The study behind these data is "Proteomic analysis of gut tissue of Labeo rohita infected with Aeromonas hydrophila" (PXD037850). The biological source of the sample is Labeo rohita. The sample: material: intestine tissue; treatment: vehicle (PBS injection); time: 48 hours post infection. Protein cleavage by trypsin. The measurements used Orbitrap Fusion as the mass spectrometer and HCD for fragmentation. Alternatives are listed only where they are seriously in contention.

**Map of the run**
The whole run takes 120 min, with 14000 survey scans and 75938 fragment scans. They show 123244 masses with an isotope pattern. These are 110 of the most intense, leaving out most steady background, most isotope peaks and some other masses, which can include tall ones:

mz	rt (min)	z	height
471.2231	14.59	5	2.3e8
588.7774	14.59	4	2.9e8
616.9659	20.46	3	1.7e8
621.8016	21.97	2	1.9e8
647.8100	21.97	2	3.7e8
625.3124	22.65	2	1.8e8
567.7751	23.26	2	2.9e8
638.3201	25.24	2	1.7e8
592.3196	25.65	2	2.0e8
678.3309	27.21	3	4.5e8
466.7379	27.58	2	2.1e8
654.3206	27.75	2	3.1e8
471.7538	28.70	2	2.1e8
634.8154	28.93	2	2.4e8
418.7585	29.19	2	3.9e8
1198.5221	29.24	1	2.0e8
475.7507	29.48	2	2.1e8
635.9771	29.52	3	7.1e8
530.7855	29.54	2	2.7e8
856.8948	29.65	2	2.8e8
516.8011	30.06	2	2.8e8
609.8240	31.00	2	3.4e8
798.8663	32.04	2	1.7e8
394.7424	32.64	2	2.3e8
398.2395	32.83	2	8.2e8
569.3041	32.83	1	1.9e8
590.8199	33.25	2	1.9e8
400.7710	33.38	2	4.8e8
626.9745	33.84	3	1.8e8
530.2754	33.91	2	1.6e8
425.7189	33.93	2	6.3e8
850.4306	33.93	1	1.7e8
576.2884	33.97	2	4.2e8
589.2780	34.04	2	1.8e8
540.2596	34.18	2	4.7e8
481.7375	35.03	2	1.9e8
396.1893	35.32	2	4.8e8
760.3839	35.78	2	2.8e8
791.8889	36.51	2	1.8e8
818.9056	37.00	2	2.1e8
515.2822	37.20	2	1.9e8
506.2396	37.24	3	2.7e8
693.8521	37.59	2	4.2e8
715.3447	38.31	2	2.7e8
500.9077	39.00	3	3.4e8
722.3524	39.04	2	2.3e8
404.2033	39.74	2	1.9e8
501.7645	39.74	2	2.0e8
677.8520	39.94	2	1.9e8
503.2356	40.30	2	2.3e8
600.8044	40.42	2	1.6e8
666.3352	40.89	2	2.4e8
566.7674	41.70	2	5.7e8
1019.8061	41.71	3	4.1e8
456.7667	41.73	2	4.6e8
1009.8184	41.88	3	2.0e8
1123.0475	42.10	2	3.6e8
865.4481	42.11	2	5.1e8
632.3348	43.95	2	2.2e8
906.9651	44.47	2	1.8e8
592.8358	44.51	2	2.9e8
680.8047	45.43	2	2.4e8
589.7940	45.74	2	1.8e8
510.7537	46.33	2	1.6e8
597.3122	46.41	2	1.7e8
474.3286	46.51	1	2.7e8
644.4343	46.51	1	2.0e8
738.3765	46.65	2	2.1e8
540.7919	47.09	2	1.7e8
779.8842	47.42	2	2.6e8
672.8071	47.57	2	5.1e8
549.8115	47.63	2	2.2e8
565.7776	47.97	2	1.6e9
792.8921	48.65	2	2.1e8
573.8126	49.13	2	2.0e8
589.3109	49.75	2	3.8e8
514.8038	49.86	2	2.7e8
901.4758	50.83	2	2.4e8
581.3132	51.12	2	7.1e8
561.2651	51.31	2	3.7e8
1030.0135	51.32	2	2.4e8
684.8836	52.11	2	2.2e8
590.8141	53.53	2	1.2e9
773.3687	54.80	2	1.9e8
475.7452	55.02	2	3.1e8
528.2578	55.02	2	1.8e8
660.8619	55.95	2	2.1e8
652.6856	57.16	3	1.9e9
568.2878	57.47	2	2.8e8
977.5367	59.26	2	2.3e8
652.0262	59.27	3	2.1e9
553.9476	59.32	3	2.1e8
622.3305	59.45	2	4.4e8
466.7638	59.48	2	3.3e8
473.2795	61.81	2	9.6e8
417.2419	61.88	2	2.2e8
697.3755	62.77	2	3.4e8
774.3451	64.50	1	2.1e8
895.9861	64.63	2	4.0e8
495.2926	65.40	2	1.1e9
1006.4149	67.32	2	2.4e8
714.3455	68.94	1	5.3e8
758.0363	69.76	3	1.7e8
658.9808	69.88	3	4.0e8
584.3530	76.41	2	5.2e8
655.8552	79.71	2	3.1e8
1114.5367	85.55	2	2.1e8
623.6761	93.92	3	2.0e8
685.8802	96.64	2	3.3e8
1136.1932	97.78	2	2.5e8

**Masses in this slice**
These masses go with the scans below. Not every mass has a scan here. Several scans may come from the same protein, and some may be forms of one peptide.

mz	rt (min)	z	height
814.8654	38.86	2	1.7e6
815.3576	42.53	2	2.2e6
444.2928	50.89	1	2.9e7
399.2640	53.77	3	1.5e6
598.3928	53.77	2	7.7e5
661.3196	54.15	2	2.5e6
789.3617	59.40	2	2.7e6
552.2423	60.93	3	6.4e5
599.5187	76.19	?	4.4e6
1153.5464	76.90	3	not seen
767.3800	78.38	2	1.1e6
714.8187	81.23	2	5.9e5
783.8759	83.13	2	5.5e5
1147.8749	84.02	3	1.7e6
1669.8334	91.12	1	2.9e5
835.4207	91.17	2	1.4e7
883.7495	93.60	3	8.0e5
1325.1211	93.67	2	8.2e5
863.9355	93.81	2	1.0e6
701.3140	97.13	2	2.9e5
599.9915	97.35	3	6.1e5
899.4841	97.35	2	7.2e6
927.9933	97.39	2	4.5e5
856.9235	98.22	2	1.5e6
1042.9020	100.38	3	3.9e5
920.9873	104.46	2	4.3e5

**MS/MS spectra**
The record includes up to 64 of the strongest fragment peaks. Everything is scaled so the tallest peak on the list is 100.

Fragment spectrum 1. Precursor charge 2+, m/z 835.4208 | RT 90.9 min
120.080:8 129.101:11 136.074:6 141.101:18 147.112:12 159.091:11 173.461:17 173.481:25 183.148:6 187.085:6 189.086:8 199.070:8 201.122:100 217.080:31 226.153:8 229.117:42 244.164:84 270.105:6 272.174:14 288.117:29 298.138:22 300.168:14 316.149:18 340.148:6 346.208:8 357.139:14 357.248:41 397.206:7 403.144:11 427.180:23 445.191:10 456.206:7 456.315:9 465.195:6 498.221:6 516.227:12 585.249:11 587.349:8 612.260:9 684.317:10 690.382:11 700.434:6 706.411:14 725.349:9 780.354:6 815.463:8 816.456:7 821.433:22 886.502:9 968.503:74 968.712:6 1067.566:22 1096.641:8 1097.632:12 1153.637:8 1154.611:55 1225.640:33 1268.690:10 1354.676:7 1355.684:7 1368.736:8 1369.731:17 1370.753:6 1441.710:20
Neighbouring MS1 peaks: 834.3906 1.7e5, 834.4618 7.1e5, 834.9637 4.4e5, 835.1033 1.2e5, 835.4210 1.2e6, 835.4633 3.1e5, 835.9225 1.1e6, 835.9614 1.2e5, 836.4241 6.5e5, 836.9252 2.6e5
Candidates, best first:
  DISEASVFDSYVLPK (high, 99%)
Protein: Protein Wnt (ROHU_029884, A0A498M238)
Peaks accounted for: 120.080 Imm-F, 129.101 y1-H2O, 136.074 Imm-Y, 147.112 y1, 189.086 int SE-CO, 199.070 int SE-H2O, 201.122 a2, 217.080 int SE, 226.153 y2-H2O, 229.117 b2, 244.164 y2, 270.105 int SEA-H2O, 288.117 int SEA, 298.138 b3-H2O, 316.149 b3, 357.248 y3, 427.180 b4-H2O, 445.191 b4, 456.315 y4, 465.195 int DSYV, 498.221 b5-H2O, 516.227 b5, 585.249 b6-H2O, 684.317 b7-H2O, 706.411 y6, 821.433 y7, 968.503 y8, 1067.566 y9, 1154.611 y10, 1225.640 y11, 1354.676 y12, 1355.684 y12 iso1, 1441.710 y13
Likely co-fragmented peptide: LWTNGPIADILQQAK (2+), giving 300.168 b2, 346.208 y3, 587.349 y5, 700.434 y6, 1368.736 y13

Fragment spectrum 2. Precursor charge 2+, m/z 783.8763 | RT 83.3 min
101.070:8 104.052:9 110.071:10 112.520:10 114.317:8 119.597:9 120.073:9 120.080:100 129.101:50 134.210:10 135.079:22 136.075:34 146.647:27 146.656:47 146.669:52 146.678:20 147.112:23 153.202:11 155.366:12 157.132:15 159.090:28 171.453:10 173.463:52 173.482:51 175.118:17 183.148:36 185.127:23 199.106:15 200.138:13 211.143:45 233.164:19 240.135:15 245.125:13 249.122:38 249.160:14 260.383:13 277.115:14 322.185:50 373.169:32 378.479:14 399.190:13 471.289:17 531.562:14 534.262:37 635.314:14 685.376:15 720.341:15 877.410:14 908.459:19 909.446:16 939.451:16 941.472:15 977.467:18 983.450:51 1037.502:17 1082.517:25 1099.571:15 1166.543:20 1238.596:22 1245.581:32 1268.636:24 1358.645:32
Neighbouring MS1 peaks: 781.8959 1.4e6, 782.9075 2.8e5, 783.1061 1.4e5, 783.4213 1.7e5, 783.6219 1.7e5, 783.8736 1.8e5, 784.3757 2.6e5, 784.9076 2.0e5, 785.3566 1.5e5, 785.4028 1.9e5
Candidates, best first:
  ESIAEENFLPDFR (medium, 80%)
Protein: Solute carrier family 12 member 1 (ROHU_027532, A0A498MB35), if the peptide is right
Peaks accounted for: 120.080 Imm-F, 175.118 y1, 322.185 y2, 534.262 y4, 908.459 y7, 1037.502 y8, 1166.543 y9, 1245.581 b11

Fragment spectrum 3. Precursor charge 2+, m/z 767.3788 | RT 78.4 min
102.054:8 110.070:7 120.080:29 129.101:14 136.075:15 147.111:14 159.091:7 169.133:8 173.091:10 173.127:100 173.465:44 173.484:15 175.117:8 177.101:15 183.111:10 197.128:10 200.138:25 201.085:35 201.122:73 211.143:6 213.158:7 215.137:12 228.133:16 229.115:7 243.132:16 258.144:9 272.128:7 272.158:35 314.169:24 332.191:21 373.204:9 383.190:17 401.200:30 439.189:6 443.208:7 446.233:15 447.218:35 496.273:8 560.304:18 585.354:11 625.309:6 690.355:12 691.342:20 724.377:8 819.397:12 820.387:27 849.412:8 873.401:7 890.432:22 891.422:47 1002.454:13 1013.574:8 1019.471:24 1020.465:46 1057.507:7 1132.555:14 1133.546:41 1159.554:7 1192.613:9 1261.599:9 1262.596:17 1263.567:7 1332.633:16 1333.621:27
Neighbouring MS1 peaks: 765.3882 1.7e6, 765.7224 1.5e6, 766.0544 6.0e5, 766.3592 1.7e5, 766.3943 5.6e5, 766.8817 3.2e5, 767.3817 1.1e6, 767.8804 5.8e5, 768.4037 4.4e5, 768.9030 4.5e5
Candidates, best first:
  SIAELEAEMLN[Deamidated]GQK (high, 98%)
Protein: Glycerol-3-phosphate dehydrogenase [NAD(+)] (H4Q32_030435, A0ABQ8LRK8)
Peaks accounted for: 102.054 Imm-E, 129.101 y1-H2O, 147.111 y1, 173.091 int AE-CO, 173.127 a2, 183.111 b2-H2O, 201.085 int AE, 201.122 b2, 215.137 int EL-CO, 229.115 int LN[Deamidated], 243.132 int EL, 258.144 y2-NH3, 272.158 b3, 314.169 int IAE, 332.191 y3, 373.204 a4, 383.190 b4-H2O, 401.200 b4, 447.218 y4, 496.273 b5-H2O, 560.304 y5, 625.309 b6-H2O, 691.342 y6, 820.387 y7, 873.401 y8-H2O, 891.422 y8, 1002.454 y9-H2O, 1020.465 y9, 1133.546 y10, 1262.596 y11, 1333.621 y12

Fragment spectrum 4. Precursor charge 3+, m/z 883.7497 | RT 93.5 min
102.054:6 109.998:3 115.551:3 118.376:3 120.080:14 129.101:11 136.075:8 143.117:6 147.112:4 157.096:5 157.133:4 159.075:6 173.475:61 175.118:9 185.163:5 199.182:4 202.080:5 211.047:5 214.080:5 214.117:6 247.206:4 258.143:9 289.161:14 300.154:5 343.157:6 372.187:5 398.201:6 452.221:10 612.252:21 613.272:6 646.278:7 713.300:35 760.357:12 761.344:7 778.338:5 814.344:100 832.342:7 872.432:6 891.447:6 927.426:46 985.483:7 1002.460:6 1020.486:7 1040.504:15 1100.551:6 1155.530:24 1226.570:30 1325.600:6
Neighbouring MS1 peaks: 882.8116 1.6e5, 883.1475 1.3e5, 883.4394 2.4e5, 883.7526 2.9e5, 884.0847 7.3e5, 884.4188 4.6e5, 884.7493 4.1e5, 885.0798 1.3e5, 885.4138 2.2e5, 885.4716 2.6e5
Candidates, best first:
  SAVNSATFLESC[Carbamidomethyl]GVADLITTC[Carbamidomethyl]YGGR (high, 99%)
Protein: Glycerol-3-phosphate dehydrogenase [NAD(+)] (H4Q32_030435, A0ABQ8LRK8)
Peaks accounted for: 102.054 Imm-E, 120.080 Imm-F, 129.101 int GV-CO, 136.075 Imm-Y, 157.096 int GV, 159.075 b2, 175.118 y1, 202.080 int NS, 214.117 int VN, 258.143 b3, 289.161 y3, 300.154 int ADL, 343.157 int GVAD, 372.187 b4, 452.221 y4, 612.252 y5, 713.300 y6, 760.357 b8-H2O, 761.344 b8-NH3, 814.344 y7, 891.447 b9, 927.426 y8, 1020.486 b10, 1040.504 y9, 1155.530 y10, 1226.570 y11

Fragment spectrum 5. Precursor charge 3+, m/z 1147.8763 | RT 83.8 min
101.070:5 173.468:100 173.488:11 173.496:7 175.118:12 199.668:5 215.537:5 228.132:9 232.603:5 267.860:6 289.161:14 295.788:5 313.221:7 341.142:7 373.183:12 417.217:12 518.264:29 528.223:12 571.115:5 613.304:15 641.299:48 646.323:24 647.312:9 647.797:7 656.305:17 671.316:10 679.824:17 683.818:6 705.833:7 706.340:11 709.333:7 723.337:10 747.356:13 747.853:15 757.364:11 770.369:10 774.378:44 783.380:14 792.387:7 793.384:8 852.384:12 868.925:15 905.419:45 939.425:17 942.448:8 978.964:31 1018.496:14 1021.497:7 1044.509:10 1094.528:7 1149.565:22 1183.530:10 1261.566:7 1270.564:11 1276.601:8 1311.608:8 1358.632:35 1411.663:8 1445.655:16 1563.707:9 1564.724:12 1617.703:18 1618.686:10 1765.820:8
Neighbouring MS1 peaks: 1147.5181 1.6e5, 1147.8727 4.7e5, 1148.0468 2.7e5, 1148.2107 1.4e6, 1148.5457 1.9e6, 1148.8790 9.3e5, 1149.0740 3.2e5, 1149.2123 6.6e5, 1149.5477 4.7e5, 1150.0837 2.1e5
Candidates, best first:
  FGGEHIPNSPFQVTALEGDSPDQLMQQTQNR (high, 99%)
Protein: Filamin-A (H4Q32_015835, A0ABQ8LGI7)
Peaks accounted for: 101.070 Imm-Q, 175.118 y1, 228.132 int QV, 289.161 y2, 341.142 int PDQ, 373.183 int PFQ, 417.217 y3, 518.264 y4, 528.223 b5, 613.304 a6, 641.299 b6, 646.323 y5, 647.797 b12-NH3++, 656.305 b12++, 671.316 y11-NH3++, 679.824 y11++, 705.833 b13++, 706.340 b13++ iso1, 723.337 y12++, 747.356 b14-H2O++, 747.853 b14-NH3++, 757.364 y6-NH3, 774.378 y6, 852.384 b8, 905.419 y7, 939.425 b9, 1018.496 y8, 1183.530 b11, 1261.566 y10, 1311.608 b12, 1358.632 y11, 1445.655 y12, 1564.724 b15-H2O, 1617.703 y14

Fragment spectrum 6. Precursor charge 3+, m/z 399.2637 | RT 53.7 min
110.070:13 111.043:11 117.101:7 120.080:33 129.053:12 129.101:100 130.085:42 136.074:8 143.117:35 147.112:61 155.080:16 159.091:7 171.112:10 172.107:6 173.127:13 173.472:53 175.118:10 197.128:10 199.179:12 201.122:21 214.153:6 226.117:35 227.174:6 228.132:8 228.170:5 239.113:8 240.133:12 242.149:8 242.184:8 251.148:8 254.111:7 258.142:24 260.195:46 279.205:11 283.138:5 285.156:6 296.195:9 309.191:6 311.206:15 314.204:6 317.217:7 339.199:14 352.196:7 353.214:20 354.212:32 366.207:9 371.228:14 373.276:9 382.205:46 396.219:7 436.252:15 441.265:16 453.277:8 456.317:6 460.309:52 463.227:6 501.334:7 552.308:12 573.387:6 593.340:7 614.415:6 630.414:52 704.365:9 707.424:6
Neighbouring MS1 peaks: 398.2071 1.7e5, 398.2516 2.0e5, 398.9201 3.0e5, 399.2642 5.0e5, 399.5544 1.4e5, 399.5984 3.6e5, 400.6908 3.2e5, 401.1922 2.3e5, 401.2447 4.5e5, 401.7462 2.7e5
Candidates, best first:
  VKPGAIGISLIK (high, 99%)
Protein: Glycerol-3-phosphate dehydrogenase [NAD(+)] (H4Q32_030435, A0ABQ8LRK8)
Peaks accounted for: 129.101 y1-H2O, 130.085 y1-NH3, 147.112 y1, 226.117 int PGA, 228.170 b2, 240.133 int GIS-H2O, 242.149 int GAI, 242.184 y2-H2O, 258.142 int GIS, 260.195 y2, 296.195 int ISL-H2O, 314.204 int ISL, 339.199 int PGAI, 354.212 int KPGA, 371.228 int IGIS, 373.276 y3, 396.219 int PGAIG, 436.252 b5-NH3, 453.277 b5, 460.309 y4, 573.387 y5, 630.414 y6

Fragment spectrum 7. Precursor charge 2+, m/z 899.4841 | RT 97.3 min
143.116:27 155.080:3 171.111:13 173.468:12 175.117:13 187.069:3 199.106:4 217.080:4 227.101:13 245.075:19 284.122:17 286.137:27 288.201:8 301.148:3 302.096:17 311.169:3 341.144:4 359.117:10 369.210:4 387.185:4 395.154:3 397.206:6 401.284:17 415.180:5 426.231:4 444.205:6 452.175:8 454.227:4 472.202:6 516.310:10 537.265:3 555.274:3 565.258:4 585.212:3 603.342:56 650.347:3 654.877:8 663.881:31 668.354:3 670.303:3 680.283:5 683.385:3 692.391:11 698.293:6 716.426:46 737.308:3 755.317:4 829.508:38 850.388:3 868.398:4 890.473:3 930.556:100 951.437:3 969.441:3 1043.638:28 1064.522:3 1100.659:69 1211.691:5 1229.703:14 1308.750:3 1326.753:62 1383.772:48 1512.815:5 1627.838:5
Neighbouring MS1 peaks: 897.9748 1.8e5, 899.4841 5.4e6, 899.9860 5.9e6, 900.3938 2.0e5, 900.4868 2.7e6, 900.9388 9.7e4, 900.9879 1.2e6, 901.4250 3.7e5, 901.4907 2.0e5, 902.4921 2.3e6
Candidates, best first:
  GIDEGPEGLTLISDIIR (high, 99%)
Protein: Glycerol-3-phosphate dehydrogenase [NAD(+)] (H4Q32_030435, A0ABQ8LRK8)
Peaks accounted for: 143.116 a2, 155.080 int GP, 171.111 b2, 175.117 y1, 187.069 int EG, 199.106 int PE-CO, 217.080 int DE-CO, 227.101 int PE, 245.075 int DE, 284.122 int EGP, 286.137 b3, 288.201 y2, 302.096 int DEG, 341.144 int GPEG, 387.185 a4, 397.206 int PEGL, 401.284 y3, 415.180 b4, 444.205 a5, 472.202 b5, 516.310 y4, 603.342 y5, 654.877 y12-H2O++, 663.881 y12++, 670.303 a7, 680.283 b7-H2O, 683.385 y13-H2O++, 692.391 y13++, 698.293 b7, 716.426 y6, 737.308 b8-H2O, 755.317 b8, 829.508 y7, 850.388 b9-H2O, 868.398 b9, 890.473 precursor-H2O++, 930.556 y8, 951.437 b10-H2O, 969.441 b10, 1043.638 y9, 1064.522 b11-H2O, 1100.659 y10, 1211.691 y11-H2O, 1229.703 y11, 1308.750 y12-H2O, 1326.753 y12, 1383.772 y13, 1512.815 y14, 1627.838 y15

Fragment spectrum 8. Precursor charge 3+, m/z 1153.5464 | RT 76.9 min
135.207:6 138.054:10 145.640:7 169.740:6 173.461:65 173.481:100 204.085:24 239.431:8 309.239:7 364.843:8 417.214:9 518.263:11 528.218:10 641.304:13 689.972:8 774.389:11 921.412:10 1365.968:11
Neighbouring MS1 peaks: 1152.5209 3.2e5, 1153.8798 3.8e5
Candidates, best first:
  FGGEHIPNSPFQVTALEGDSPDQLM[Oxidation]QQTQNR with an M+1 precursor (low, 40%)
  FGGEHIPNSPFQVTALEGDSP[Oxidation]DQLMQQTQNR with an M+1 precursor (very low, 10%)
  FGGEHIPNSP[Oxidation]FQVTALEGDSPDQLMQQTQNR with an M+1 precursor (very low, 10%)
Protein: Filamin-A (H4Q32_015835, A0ABQ8LGI7), if the peptide is right
Fragments explained for the first candidate: 417.214 y3, 518.263 y4, 528.218 b5, 641.304 b6, 774.389 y6, 921.412 y7

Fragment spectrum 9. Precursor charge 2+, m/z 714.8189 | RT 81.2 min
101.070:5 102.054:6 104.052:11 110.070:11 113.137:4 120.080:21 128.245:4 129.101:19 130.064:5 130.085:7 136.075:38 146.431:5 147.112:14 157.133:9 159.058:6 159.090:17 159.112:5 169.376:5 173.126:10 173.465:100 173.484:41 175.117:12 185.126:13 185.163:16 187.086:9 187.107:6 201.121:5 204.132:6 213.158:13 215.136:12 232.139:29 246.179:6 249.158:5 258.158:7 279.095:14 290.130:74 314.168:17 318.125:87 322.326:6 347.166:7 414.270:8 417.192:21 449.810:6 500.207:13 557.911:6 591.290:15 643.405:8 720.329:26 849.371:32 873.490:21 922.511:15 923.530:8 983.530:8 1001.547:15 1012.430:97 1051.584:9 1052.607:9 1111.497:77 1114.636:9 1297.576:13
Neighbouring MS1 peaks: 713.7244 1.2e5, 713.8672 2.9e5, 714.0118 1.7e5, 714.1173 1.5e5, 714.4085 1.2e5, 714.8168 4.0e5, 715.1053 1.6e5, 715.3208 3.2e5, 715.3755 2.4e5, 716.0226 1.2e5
Candidates, best first:
  MWVYEEMIDGR (high, 99%)
Protein: Glycerol-3-phosphate dehydrogenase [NAD(+)] (H4Q32_030435, A0ABQ8LRK8)
Peaks accounted for: 102.054 Imm-E, 104.052 Imm-M, 136.075 Imm-Y, 159.090 Imm-W, 175.117 y1, 232.139 y2, 290.130 a2, 318.125 b2, 347.166 y3, 417.192 b3, 591.290 y5, 720.329 y6, 849.371 y7, 1012.430 y8, 1111.497 y9, 1297.576 y10

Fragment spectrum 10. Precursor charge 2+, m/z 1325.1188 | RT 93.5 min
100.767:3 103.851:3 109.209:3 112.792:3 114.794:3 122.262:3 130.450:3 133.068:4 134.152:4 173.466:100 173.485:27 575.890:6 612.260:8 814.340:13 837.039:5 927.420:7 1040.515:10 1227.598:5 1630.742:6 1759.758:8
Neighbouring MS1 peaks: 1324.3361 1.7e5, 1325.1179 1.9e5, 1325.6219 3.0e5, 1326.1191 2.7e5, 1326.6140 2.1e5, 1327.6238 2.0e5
Same neutral mass as scan 4, at another charge and at about the same time. Shared peaks include scan 4's y5, y7, y8 and y9.
Candidates, best first:
  SAVNSATFLESC[Carbamidomethyl]GVADLITTC[Carbamidomethyl]YGGR (low, 60%)
Protein: Glycerol-3-phosphate dehydrogenase [NAD(+)] (H4Q32_030435, A0ABQ8LRK8), if the peptide is right
Peaks accounted for: 612.260 y5, 814.340 y7, 927.420 y8, 1040.515 y9

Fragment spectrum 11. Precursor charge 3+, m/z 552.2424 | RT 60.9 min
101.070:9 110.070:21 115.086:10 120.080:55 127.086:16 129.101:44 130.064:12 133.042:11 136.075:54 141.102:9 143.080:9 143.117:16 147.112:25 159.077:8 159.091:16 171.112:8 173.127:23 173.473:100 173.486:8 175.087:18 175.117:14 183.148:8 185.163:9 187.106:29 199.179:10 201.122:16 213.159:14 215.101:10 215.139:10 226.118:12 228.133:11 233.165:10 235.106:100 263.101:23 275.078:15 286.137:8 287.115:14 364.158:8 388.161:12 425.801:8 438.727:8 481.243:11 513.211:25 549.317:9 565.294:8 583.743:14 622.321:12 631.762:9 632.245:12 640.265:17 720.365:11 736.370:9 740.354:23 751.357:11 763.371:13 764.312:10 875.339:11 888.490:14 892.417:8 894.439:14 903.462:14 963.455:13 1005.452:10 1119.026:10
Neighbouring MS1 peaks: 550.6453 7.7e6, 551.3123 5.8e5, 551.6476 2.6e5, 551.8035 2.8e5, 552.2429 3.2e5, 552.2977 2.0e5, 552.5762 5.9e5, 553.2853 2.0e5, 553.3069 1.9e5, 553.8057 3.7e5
Candidates, best first:
  DFINC[Carbamidomethyl]LQNHPEHM (high, 99%)
Protein: Glycerol-3-phosphate dehydrogenase [NAD(+)] (H4Q32_030435, A0ABQ8LRK8)
Peaks accounted for: 101.070 Imm-Q, 110.070 Imm-H, 120.080 Imm-F, 133.042 Imm-C(cam), 235.106 a2, 263.101 b2, 287.115 y2, 364.158 int HPE, 388.161 int INC[Carbamidomethyl], 513.211 y4, 631.762 y10-NH3++, 632.245 b5-H2O, 640.265 y10++, 764.312 y6, 875.339 y7-NH3, 1005.452 b8

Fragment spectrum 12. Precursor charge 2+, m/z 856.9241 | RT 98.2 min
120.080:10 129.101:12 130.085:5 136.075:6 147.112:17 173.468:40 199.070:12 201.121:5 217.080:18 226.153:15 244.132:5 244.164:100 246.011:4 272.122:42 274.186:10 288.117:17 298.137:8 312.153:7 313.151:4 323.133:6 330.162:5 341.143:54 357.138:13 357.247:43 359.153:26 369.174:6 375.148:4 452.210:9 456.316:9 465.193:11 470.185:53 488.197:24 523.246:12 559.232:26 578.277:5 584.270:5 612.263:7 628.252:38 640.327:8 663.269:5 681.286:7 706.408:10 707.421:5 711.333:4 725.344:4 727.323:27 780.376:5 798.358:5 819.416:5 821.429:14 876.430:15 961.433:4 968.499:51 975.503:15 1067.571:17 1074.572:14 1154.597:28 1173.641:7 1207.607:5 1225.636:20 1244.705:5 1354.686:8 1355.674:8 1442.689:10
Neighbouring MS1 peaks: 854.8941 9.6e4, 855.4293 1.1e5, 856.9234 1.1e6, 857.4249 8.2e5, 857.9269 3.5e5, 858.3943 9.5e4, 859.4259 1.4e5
Relative to scan 1, the neutral mass is about 43.01 Da heavier. Shared peaks include scan 1's y4, y6, y7, y8, y9, y10, y11 and y12. Shifted by that mass: scan 1's b2 to 272.122, b3 to 359.153, b4 to 488.197, b5 to 559.232.
Candidates, best first:
  [Carbamyl]-DISEASVFDSYVLPK (fairly high, 90%)
Protein: Protein Wnt (ROHU_029884, A0A498M238)
Peaks accounted for: 120.080 Imm-F, 129.101 y1-H2O, 130.085 y1-NH3, 136.075 Imm-Y, 147.112 y1, 199.070 int SE-H2O, 201.121 int IS, 217.080 int SE, 226.153 y2-H2O, 244.164 y2, 272.122 b2, 288.117 int SEA, 312.153 int ISE-H2O, 330.162 int ISE, 341.143 b3-H2O, 357.247 y3, 359.153 b3, 375.148 int SEAS, 456.316 y4, 465.193 int DSYV, 470.185 b4-H2O, 488.197 b4, 559.232 b5, 628.252 b6-H2O, 706.408 y6, 727.323 b7-H2O, 821.429 y7, 968.499 y8, 1067.571 y9, 1154.597 y10, 1225.636 y11, 1354.686 y12

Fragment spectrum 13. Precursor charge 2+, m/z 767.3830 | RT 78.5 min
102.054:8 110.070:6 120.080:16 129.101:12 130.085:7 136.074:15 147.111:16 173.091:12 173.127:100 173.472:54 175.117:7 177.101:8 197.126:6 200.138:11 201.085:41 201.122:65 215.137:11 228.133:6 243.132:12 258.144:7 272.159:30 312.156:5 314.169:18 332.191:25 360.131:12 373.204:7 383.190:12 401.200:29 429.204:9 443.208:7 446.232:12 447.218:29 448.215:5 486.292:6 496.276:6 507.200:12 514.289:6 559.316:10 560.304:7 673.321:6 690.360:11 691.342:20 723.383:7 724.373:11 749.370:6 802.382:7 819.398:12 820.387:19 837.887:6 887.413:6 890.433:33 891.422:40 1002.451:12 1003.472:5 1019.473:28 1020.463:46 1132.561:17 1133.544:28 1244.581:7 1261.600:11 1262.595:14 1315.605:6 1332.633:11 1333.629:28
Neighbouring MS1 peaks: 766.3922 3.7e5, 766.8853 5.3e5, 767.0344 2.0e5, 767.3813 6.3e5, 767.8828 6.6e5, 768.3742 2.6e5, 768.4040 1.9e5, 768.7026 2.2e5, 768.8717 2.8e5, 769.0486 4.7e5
Same precursor as scan 3 and at about the same time. Shared peaks include scan 3's y5, y6, y7, y8, y9, y10, y11 and y12.
Candidates, best first:
  SIAELEAEMLN[Deamidated]GQK (fairly high, 85%)
Protein: Glycerol-3-phosphate dehydrogenase [NAD(+)] (H4Q32_030435, A0ABQ8LRK8)
Peaks accounted for: 102.054 Imm-E, 129.101 y1-H2O, 130.085 y1-NH3, 147.111 y1, 173.091 int AE-CO, 173.127 a2, 201.085 int AE, 201.122 b2, 215.137 int EL-CO, 243.132 int EL, 258.144 y2-NH3, 272.159 b3, 314.169 int IAE, 332.191 y3, 373.204 a4, 383.190 b4-H2O, 401.200 b4, 447.218 y4, 486.292 a5, 496.276 b5-H2O, 514.289 b5, 560.304 y5, 691.342 y6, 802.382 y7-H2O, 820.387 y7, 891.422 y8, 1002.451 y9-H2O, 1020.463 y9, 1133.544 y10, 1244.581 y11-H2O, 1262.595 y11, 1315.605 y12-H2O, 1333.629 y12

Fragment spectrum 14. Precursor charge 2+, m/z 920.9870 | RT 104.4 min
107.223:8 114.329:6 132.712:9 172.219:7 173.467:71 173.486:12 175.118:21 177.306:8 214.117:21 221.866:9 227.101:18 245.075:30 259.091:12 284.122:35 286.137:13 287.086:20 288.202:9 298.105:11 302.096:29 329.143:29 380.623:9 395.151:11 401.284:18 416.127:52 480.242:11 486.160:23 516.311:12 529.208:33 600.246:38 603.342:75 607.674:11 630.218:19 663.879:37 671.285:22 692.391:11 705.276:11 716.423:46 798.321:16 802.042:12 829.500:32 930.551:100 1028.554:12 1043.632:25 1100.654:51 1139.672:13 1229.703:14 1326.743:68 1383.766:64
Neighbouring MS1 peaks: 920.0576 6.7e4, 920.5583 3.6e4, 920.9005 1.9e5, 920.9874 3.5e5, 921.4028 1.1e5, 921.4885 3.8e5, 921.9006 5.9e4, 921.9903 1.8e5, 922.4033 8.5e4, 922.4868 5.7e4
Relative to scan 7, this peptide measures about 43.01 Da heavier. Shared peaks include that scan's y8, y9, y10, y11, y12, y12++, y13 and y13++. Moved by the same mass: that scan's b2 to 214.117, b3 to 329.143, b8 to 798.321.
Candidates, best first:
  [Carbamyl]-GIDEGPEGLTLISDIIR (medium, 80%)
Protein: Glycerol-3-phosphate dehydrogenase [NAD(+)] (H4Q32_030435, A0ABQ8LRK8), if the peptide is right
Peaks accounted for: 175.118 y1, 214.117 b2, 227.101 int PE, 245.075 int DE, 284.122 int EGP, 288.202 y2, 302.096 int DEG, 329.143 b3, 401.284 y3, 516.311 y4, 603.342 y5, 663.879 y12++, 692.391 y13++, 716.423 y6, 798.321 b8, 829.500 y7, 930.551 y8, 1043.632 y9, 1100.654 y10, 1229.703 y11, 1326.743 y12, 1383.766 y13

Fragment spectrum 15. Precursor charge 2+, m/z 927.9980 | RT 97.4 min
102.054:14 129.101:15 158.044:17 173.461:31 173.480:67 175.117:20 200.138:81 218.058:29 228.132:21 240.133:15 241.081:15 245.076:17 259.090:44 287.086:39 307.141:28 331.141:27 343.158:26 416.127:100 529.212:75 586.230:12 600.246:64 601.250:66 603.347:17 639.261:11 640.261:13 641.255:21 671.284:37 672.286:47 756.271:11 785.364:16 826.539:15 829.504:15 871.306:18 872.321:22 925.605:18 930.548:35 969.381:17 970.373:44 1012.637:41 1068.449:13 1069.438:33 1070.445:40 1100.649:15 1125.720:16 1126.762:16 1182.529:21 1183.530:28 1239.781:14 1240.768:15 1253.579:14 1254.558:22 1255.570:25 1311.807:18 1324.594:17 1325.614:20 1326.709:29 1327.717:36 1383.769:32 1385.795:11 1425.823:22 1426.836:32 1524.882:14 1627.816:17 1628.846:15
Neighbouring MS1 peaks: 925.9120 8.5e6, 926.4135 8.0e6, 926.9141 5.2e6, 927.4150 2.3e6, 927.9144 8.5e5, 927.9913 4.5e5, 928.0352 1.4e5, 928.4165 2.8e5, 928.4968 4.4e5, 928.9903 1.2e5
Candidates, best first:
  [Carbamidomethyl]-GIDEGPEGLTLISDIIR (low, 40%)
Protein: Glycerol-3-phosphate dehydrogenase [NAD(+)] (H4Q32_030435, A0ABQ8LRK8), if the peptide is right
Peaks accounted for: 102.054 Imm-E, 175.117 y1, 200.138 a2, 228.132 b2, 343.158 b3, 529.212 b5, 603.347 y5, 829.504 y7, 930.548 y8, 1100.649 y10, 1383.769 y13, 1627.816 y15

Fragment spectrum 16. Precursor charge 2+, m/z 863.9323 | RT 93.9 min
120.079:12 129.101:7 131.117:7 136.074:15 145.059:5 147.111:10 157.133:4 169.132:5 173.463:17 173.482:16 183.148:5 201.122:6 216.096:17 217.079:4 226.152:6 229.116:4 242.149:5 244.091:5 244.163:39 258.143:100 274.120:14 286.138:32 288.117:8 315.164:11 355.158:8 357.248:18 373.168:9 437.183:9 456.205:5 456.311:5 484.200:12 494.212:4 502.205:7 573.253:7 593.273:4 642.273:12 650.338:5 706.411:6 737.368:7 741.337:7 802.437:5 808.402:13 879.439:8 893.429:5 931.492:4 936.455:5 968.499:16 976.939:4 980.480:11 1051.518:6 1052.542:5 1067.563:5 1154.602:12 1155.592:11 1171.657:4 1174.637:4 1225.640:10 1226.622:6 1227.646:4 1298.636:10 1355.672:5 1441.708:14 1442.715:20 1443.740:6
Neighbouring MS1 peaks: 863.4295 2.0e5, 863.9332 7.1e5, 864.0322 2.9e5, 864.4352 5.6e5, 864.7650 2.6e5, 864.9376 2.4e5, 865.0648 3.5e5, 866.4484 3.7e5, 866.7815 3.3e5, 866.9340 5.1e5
Against scan 1, this peptide measures about 57.02 Da heavier. Shared peaks include scan 1's y3, y4, y6, y8, y9, y10, y11 and y13. Shifted by that mass: that scan's b2 to 286.138, b3 to 373.168, b4 to 502.205, b5 to 573.253.
Candidates, best first:
  [Carbamidomethyl]-DISEASVFDSYVLPK (low, 60%)
  D[Carbamidomethyl]ISEASVFDSYVLPK (very low, 10%)
Protein: Protein Wnt (ROHU_029884, A0A498M238), if the peptide is right
Fragments explained for the first candidate: 120.079 Imm-F, 129.101 y1-H2O, 136.074 Imm-Y, 145.059 a1, 147.111 y1, 201.122 int IS, 217.079 int SE, 226.152 y2-H2O, 244.163 y2, 258.143 a2, 286.138 b2, 288.117 int SEA, 355.158 b3-H2O, 357.248 y3, 373.168 b3, 456.311 y4, 484.200 b4-H2O, 502.205 b4, 573.253 b5, 642.273 b6-H2O, 706.411 y6, 741.337 b7-H2O, 968.499 y8, 1067.563 y9, 1154.602 y10, 1225.640 y11, 1441.708 y13, 1442.715 y13 iso1

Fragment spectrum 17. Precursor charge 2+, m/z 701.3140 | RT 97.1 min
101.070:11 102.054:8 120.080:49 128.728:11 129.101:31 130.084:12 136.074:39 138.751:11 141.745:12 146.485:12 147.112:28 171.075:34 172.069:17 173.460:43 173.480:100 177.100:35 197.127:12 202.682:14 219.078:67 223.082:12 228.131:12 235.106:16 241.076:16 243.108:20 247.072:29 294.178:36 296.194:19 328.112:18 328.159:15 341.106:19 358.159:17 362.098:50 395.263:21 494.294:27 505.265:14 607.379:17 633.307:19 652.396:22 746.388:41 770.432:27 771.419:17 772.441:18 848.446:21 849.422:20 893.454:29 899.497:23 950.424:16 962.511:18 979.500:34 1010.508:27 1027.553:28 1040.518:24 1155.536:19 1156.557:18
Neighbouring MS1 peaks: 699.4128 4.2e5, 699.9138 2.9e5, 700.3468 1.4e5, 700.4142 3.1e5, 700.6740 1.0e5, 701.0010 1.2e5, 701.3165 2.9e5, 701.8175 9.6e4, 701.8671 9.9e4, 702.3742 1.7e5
Candidates, best first:
  DMDFFLDEIEK (high, 99%)
Protein: Cysteine sulfinic acid decarboxylase (H4Q32_015509, A0ABQ8LFQ4)
Peaks accounted for: 102.054 Imm-E, 120.080 Imm-F, 129.101 y1-H2O, 130.084 y1-NH3, 147.112 y1, 219.078 a2, 247.072 b2, 358.159 int LDE, 362.098 b3, 633.307 y5, 746.388 y6, 893.454 y7, 1040.518 y8, 1155.536 y9

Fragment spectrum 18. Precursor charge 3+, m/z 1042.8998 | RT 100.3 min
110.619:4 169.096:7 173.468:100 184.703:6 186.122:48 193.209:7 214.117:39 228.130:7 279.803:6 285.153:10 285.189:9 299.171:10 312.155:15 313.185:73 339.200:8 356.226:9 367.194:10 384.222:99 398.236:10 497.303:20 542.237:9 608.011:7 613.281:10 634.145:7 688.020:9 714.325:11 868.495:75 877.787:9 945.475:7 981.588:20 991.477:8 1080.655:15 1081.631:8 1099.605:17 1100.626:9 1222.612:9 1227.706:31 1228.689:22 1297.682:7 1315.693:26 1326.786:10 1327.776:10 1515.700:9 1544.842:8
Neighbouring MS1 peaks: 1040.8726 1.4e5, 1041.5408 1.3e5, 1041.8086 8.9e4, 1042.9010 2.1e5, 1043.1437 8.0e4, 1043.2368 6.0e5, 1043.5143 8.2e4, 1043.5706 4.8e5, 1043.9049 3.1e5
Candidates, best first:
  NVVAIPDVTEATSGADFLVFVIPHQFIVK (fairly high, 90%)
Protein: Glycerol-3-phosphate dehydrogenase [NAD(+)] (H4Q32_030435, A0ABQ8LRK8)
Peaks accounted for: 186.122 a2, 214.117 b2, 285.189 a3, 312.155 int PDV, 313.185 b3, 356.226 a4, 367.194 b4-NH3, 384.222 b4, 497.303 b5, 613.281 int PDVTEA, 868.495 y7, 981.588 y8, 1080.655 y9, 1227.706 y10, 1297.682 b13, 1315.693 y24++, 1326.786 y11

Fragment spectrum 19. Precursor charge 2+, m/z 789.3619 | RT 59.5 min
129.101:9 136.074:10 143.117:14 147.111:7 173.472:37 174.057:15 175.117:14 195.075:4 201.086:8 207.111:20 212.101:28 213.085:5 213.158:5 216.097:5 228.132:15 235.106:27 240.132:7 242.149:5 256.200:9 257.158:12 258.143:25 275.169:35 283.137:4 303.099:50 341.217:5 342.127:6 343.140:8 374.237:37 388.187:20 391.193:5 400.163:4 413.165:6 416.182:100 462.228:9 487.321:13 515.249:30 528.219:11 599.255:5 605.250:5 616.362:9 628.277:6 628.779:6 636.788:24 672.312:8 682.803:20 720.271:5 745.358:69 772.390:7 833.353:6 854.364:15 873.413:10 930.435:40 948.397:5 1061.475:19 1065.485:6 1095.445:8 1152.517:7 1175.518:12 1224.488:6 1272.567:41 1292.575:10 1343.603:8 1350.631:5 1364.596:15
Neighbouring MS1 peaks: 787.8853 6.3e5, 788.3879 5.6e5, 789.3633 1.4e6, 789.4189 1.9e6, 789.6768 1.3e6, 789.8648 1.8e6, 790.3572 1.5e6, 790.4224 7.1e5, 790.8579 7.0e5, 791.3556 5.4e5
Candidates, best first:
  AYAPNMGQPWATDR (high, 99%)
Protein: Filamin-A (H4Q32_015835, A0ABQ8LGI7)
Peaks accounted for: 136.074 Imm-Y, 175.117 y1, 207.111 a2, 235.106 b2, 283.137 int APN, 343.140 int PNM, 391.193 y3, 400.163 int PNMG, 462.228 y4, 528.219 int PNMGQ, 628.277 y11-NH3++, 628.779 y11-NH3++ iso1, 636.788 y11++, 672.312 y12++, 745.358 y6, 833.353 b8, 873.413 y7, 930.435 y8, 1061.475 y9, 1175.518 y10, 1272.567 y11, 1343.603 y12

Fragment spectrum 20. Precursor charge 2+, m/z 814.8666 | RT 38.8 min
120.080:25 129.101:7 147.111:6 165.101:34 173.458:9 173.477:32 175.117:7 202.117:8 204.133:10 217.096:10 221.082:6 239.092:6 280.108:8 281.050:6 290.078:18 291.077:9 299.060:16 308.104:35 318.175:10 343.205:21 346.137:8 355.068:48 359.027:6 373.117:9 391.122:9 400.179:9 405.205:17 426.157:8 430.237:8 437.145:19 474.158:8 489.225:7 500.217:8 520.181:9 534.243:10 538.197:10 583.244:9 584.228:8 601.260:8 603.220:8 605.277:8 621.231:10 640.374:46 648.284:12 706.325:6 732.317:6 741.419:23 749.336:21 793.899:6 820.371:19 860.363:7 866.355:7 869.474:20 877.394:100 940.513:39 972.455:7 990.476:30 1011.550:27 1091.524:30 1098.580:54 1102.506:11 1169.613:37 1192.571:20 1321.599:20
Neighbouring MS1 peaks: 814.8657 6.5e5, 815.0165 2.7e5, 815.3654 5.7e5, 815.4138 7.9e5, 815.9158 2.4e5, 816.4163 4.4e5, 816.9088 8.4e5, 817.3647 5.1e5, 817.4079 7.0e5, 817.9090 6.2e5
Candidates, best first:
  FC[Carbamidomethyl]ETTIGATNESNGK (high, 99%)
Protein: Glycerol-3-phosphate dehydrogenase [NAD(+)] (H4Q32_030435, A0ABQ8LRK8)
Peaks accounted for: 120.080 Imm-F, 129.101 y1-H2O, 147.111 y1, 204.133 y2, 280.108 a2, 290.078 int C[Carbamidomethyl]E, 308.104 b2, 318.175 y3, 373.117 int C[Carbamidomethyl]ET-H2O, 391.122 int C[Carbamidomethyl]ET, 405.205 y4, 437.145 b3, 520.181 b4-H2O, 534.243 y5, 538.197 b4, 621.231 b5-H2O, 648.284 y6, 732.317 y7-NH3, 749.336 y7, 820.371 y8, 860.363 y9-NH3, 877.394 y9, 990.476 y10, 1091.524 y11, 1192.571 y12, 1321.599 y13

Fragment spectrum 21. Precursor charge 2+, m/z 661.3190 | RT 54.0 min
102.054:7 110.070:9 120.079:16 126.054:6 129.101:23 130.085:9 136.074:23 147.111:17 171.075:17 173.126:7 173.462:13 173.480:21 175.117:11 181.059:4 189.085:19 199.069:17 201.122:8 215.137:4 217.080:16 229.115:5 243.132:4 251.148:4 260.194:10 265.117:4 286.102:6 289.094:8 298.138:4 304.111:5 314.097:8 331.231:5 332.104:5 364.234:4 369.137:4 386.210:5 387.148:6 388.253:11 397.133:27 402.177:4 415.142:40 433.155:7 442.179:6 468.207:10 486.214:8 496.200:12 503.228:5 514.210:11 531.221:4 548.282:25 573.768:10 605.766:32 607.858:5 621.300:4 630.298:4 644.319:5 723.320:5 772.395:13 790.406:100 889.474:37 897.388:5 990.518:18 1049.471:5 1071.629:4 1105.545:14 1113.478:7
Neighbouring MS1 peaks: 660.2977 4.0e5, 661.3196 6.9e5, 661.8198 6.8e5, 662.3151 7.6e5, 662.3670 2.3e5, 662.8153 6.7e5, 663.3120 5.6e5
Candidates, best first:
  ESDTVELC[Carbamidomethyl]GALK (high, 99%)
Protein: Glycerol-3-phosphate dehydrogenase [NAD(+)] (H4Q32_030435, A0ABQ8LRK8)
Peaks accounted for: 102.054 a1, 129.101 y1-H2O, 130.085 y1-NH3, 147.111 y1, 173.126 int TV-CO, 189.085 a2, 199.069 b2-H2O, 201.122 int TV, 215.137 int EL-CO, 217.080 b2, 229.115 int VE, 243.132 int EL, 260.194 y2, 289.094 int C[Carbamidomethyl]GA, 304.111 a3, 314.097 b3-H2O, 331.231 y3, 332.104 b3, 388.253 y4, 402.177 int LC[Carbamidomethyl]GA, 415.142 b4-H2O, 433.155 b4, 514.210 b5-H2O, 548.282 y5, 772.395 y7-H2O, 790.406 y7, 889.474 y8, 990.518 y9, 1105.545 y10

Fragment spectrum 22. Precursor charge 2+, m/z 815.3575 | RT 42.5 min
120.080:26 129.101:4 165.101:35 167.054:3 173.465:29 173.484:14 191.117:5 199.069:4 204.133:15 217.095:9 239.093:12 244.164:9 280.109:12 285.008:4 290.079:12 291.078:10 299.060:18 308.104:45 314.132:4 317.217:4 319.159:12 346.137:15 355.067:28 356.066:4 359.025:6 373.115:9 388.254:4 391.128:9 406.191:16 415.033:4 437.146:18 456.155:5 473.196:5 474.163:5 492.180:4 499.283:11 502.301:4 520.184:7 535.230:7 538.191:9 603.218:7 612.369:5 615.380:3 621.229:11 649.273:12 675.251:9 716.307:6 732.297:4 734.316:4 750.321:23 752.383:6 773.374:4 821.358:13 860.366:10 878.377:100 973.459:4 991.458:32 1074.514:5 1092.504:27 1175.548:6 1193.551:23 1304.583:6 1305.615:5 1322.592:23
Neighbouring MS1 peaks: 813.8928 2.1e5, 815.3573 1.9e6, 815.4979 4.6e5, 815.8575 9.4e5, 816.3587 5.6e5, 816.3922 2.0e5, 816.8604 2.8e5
Compared with scan 20, the neutral mass is about 0.98 Da heavier. The peaks in common include scan 20's b2, b3, b4 and y2. Moved by the same mass: scan 20's y3 to 319.159, y4 to 406.191, y5 to 535.230, y6 to 649.273, y7 to 750.321.
Candidates, best first:
  FC[Carbamidomethyl]ETTIGATNESN[Deamidated]GK (high, 99%)
Protein: Glycerol-3-phosphate dehydrogenase [NAD(+)] (H4Q32_030435, A0ABQ8LRK8)
Peaks accounted for: 120.080 Imm-F, 129.101 y1-H2O, 204.133 y2, 280.109 a2, 290.079 int C[Carbamidomethyl]E, 308.104 b2, 319.159 y3, 373.115 int C[Carbamidomethyl]ET-H2O, 391.128 int C[Carbamidomethyl]ET, 406.191 y4, 437.146 b3, 520.184 b4-H2O, 535.230 y5, 538.191 b4, 621.229 b5-H2O, 649.273 y6, 734.316 b6-H2O, 750.321 y7, 821.358 y8, 860.366 y9-H2O, 878.377 y9, 973.459 y10-H2O, 991.458 y10, 1092.504 y11, 1175.548 y12-H2O, 1193.551 y12, 1304.583 y13-H2O, 1322.592 y13

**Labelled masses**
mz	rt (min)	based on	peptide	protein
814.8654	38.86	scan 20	FC[Carbamidomethyl]ETTIGATNESNGK	Glycerol-3-phosphate dehydrogenase [NAD(+)] (A0ABQ8LRK8)
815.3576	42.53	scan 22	FC[Carbamidomethyl]ETTIGATNESN[Deamidated]GK	Glycerol-3-phosphate dehydrogenase [NAD(+)] (A0ABQ8LRK8)
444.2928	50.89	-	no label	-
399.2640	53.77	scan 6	VKPGAIGISLIK	Glycerol-3-phosphate dehydrogenase [NAD(+)] (A0ABQ8LRK8)
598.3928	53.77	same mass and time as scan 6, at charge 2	VKPGAIGISLIK	Glycerol-3-phosphate dehydrogenase [NAD(+)] (A0ABQ8LRK8)
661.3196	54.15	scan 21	ESDTVELC[Carbamidomethyl]GALK	Glycerol-3-phosphate dehydrogenase [NAD(+)] (A0ABQ8LRK8)
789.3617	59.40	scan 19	AYAPNMGQPWATDR	Filamin-A (A0ABQ8LGI7)
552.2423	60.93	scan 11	DFINC[Carbamidomethyl]LQNHPEHM	Glycerol-3-phosphate dehydrogenase [NAD(+)] (A0ABQ8LRK8)
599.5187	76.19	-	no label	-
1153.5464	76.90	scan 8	FGGEHIPNSPFQVTALEGDSPDQLM[Oxidation]QQTQNR with an M+1 precursor (only a guess)	Filamin-A (A0ABQ8LGI7), if the peptide is right
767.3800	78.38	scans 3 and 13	SIAELEAEMLN[Deamidated]GQK	Glycerol-3-phosphate dehydrogenase [NAD(+)] (A0ABQ8LRK8)
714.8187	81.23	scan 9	MWVYEEMIDGR	Glycerol-3-phosphate dehydrogenase [NAD(+)] (A0ABQ8LRK8)
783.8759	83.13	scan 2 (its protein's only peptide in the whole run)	ESIAEENFLPDFR (uncertain)	Solute carrier family 12 member 1 (A0A498MB35), if the peptide is right (rests on one peptide)
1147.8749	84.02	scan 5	FGGEHIPNSPFQVTALEGDSPDQLMQQTQNR	Filamin-A (A0ABQ8LGI7)
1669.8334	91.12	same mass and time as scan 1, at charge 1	DISEASVFDSYVLPK	Protein Wnt (A0A498M238)
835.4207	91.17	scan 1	DISEASVFDSYVLPK	Protein Wnt (A0A498M238)
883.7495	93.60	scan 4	SAVNSATFLESC[Carbamidomethyl]GVADLITTC[Carbamidomethyl]YGGR	Glycerol-3-phosphate dehydrogenase [NAD(+)] (A0ABQ8LRK8)
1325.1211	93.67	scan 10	SAVNSATFLESC[Carbamidomethyl]GVADLITTC[Carbamidomethyl]YGGR (uncertain)	Glycerol-3-phosphate dehydrogenase [NAD(+)] (A0ABQ8LRK8), if the peptide is right
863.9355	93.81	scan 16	[Carbamidomethyl]-DISEASVFDSYVLPK (uncertain)	Protein Wnt (A0A498M238), if the peptide is right
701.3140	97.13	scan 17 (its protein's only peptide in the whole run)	DMDFFLDEIEK	Cysteine sulfinic acid decarboxylase (A0ABQ8LFQ4) (rests on one peptide)
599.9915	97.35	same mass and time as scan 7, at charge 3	GIDEGPEGLTLISDIIR	Glycerol-3-phosphate dehydrogenase [NAD(+)] (A0ABQ8LRK8)
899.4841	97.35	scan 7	GIDEGPEGLTLISDIIR	Glycerol-3-phosphate dehydrogenase [NAD(+)] (A0ABQ8LRK8)
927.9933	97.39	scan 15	[Carbamidomethyl]-GIDEGPEGLTLISDIIR (only a guess)	Glycerol-3-phosphate dehydrogenase [NAD(+)] (A0ABQ8LRK8), if the peptide is right
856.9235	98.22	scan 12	[Carbamyl]-DISEASVFDSYVLPK	Protein Wnt (A0A498M238)
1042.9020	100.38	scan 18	NVVAIPDVTEATSGADFLVFVIPHQFIVK	Glycerol-3-phosphate dehydrogenase [NAD(+)] (A0ABQ8LRK8)
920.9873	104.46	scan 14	[Carbamyl]-GIDEGPEGLTLISDIIR (uncertain)	Glycerol-3-phosphate dehydrogenase [NAD(+)] (A0ABQ8LRK8), if the peptide is right

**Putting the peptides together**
- Scans 3, 4, 6, 7, 9, 11, 13, 18, 20, 21 and 22: 9 peptides of Glycerol-3-phosphate dehydrogenase [NAD(+)] (H4Q32_030435, A0ABQ8LRK8). These scans cover residues 38-48, 72-100, 109-137, 161-175, 193-204, 245-269, 283-296 and 337-349 of its 349 residues. Scans 10, 14 and 15 may belong here too.
- Scans 5 and 19: 2 peptides of Filamin-A (H4Q32_015835, A0ABQ8LGI7). These scans cover residues 1476-1506 and 1509-1522 of its 2382 residues. Scan 8 may belong here too.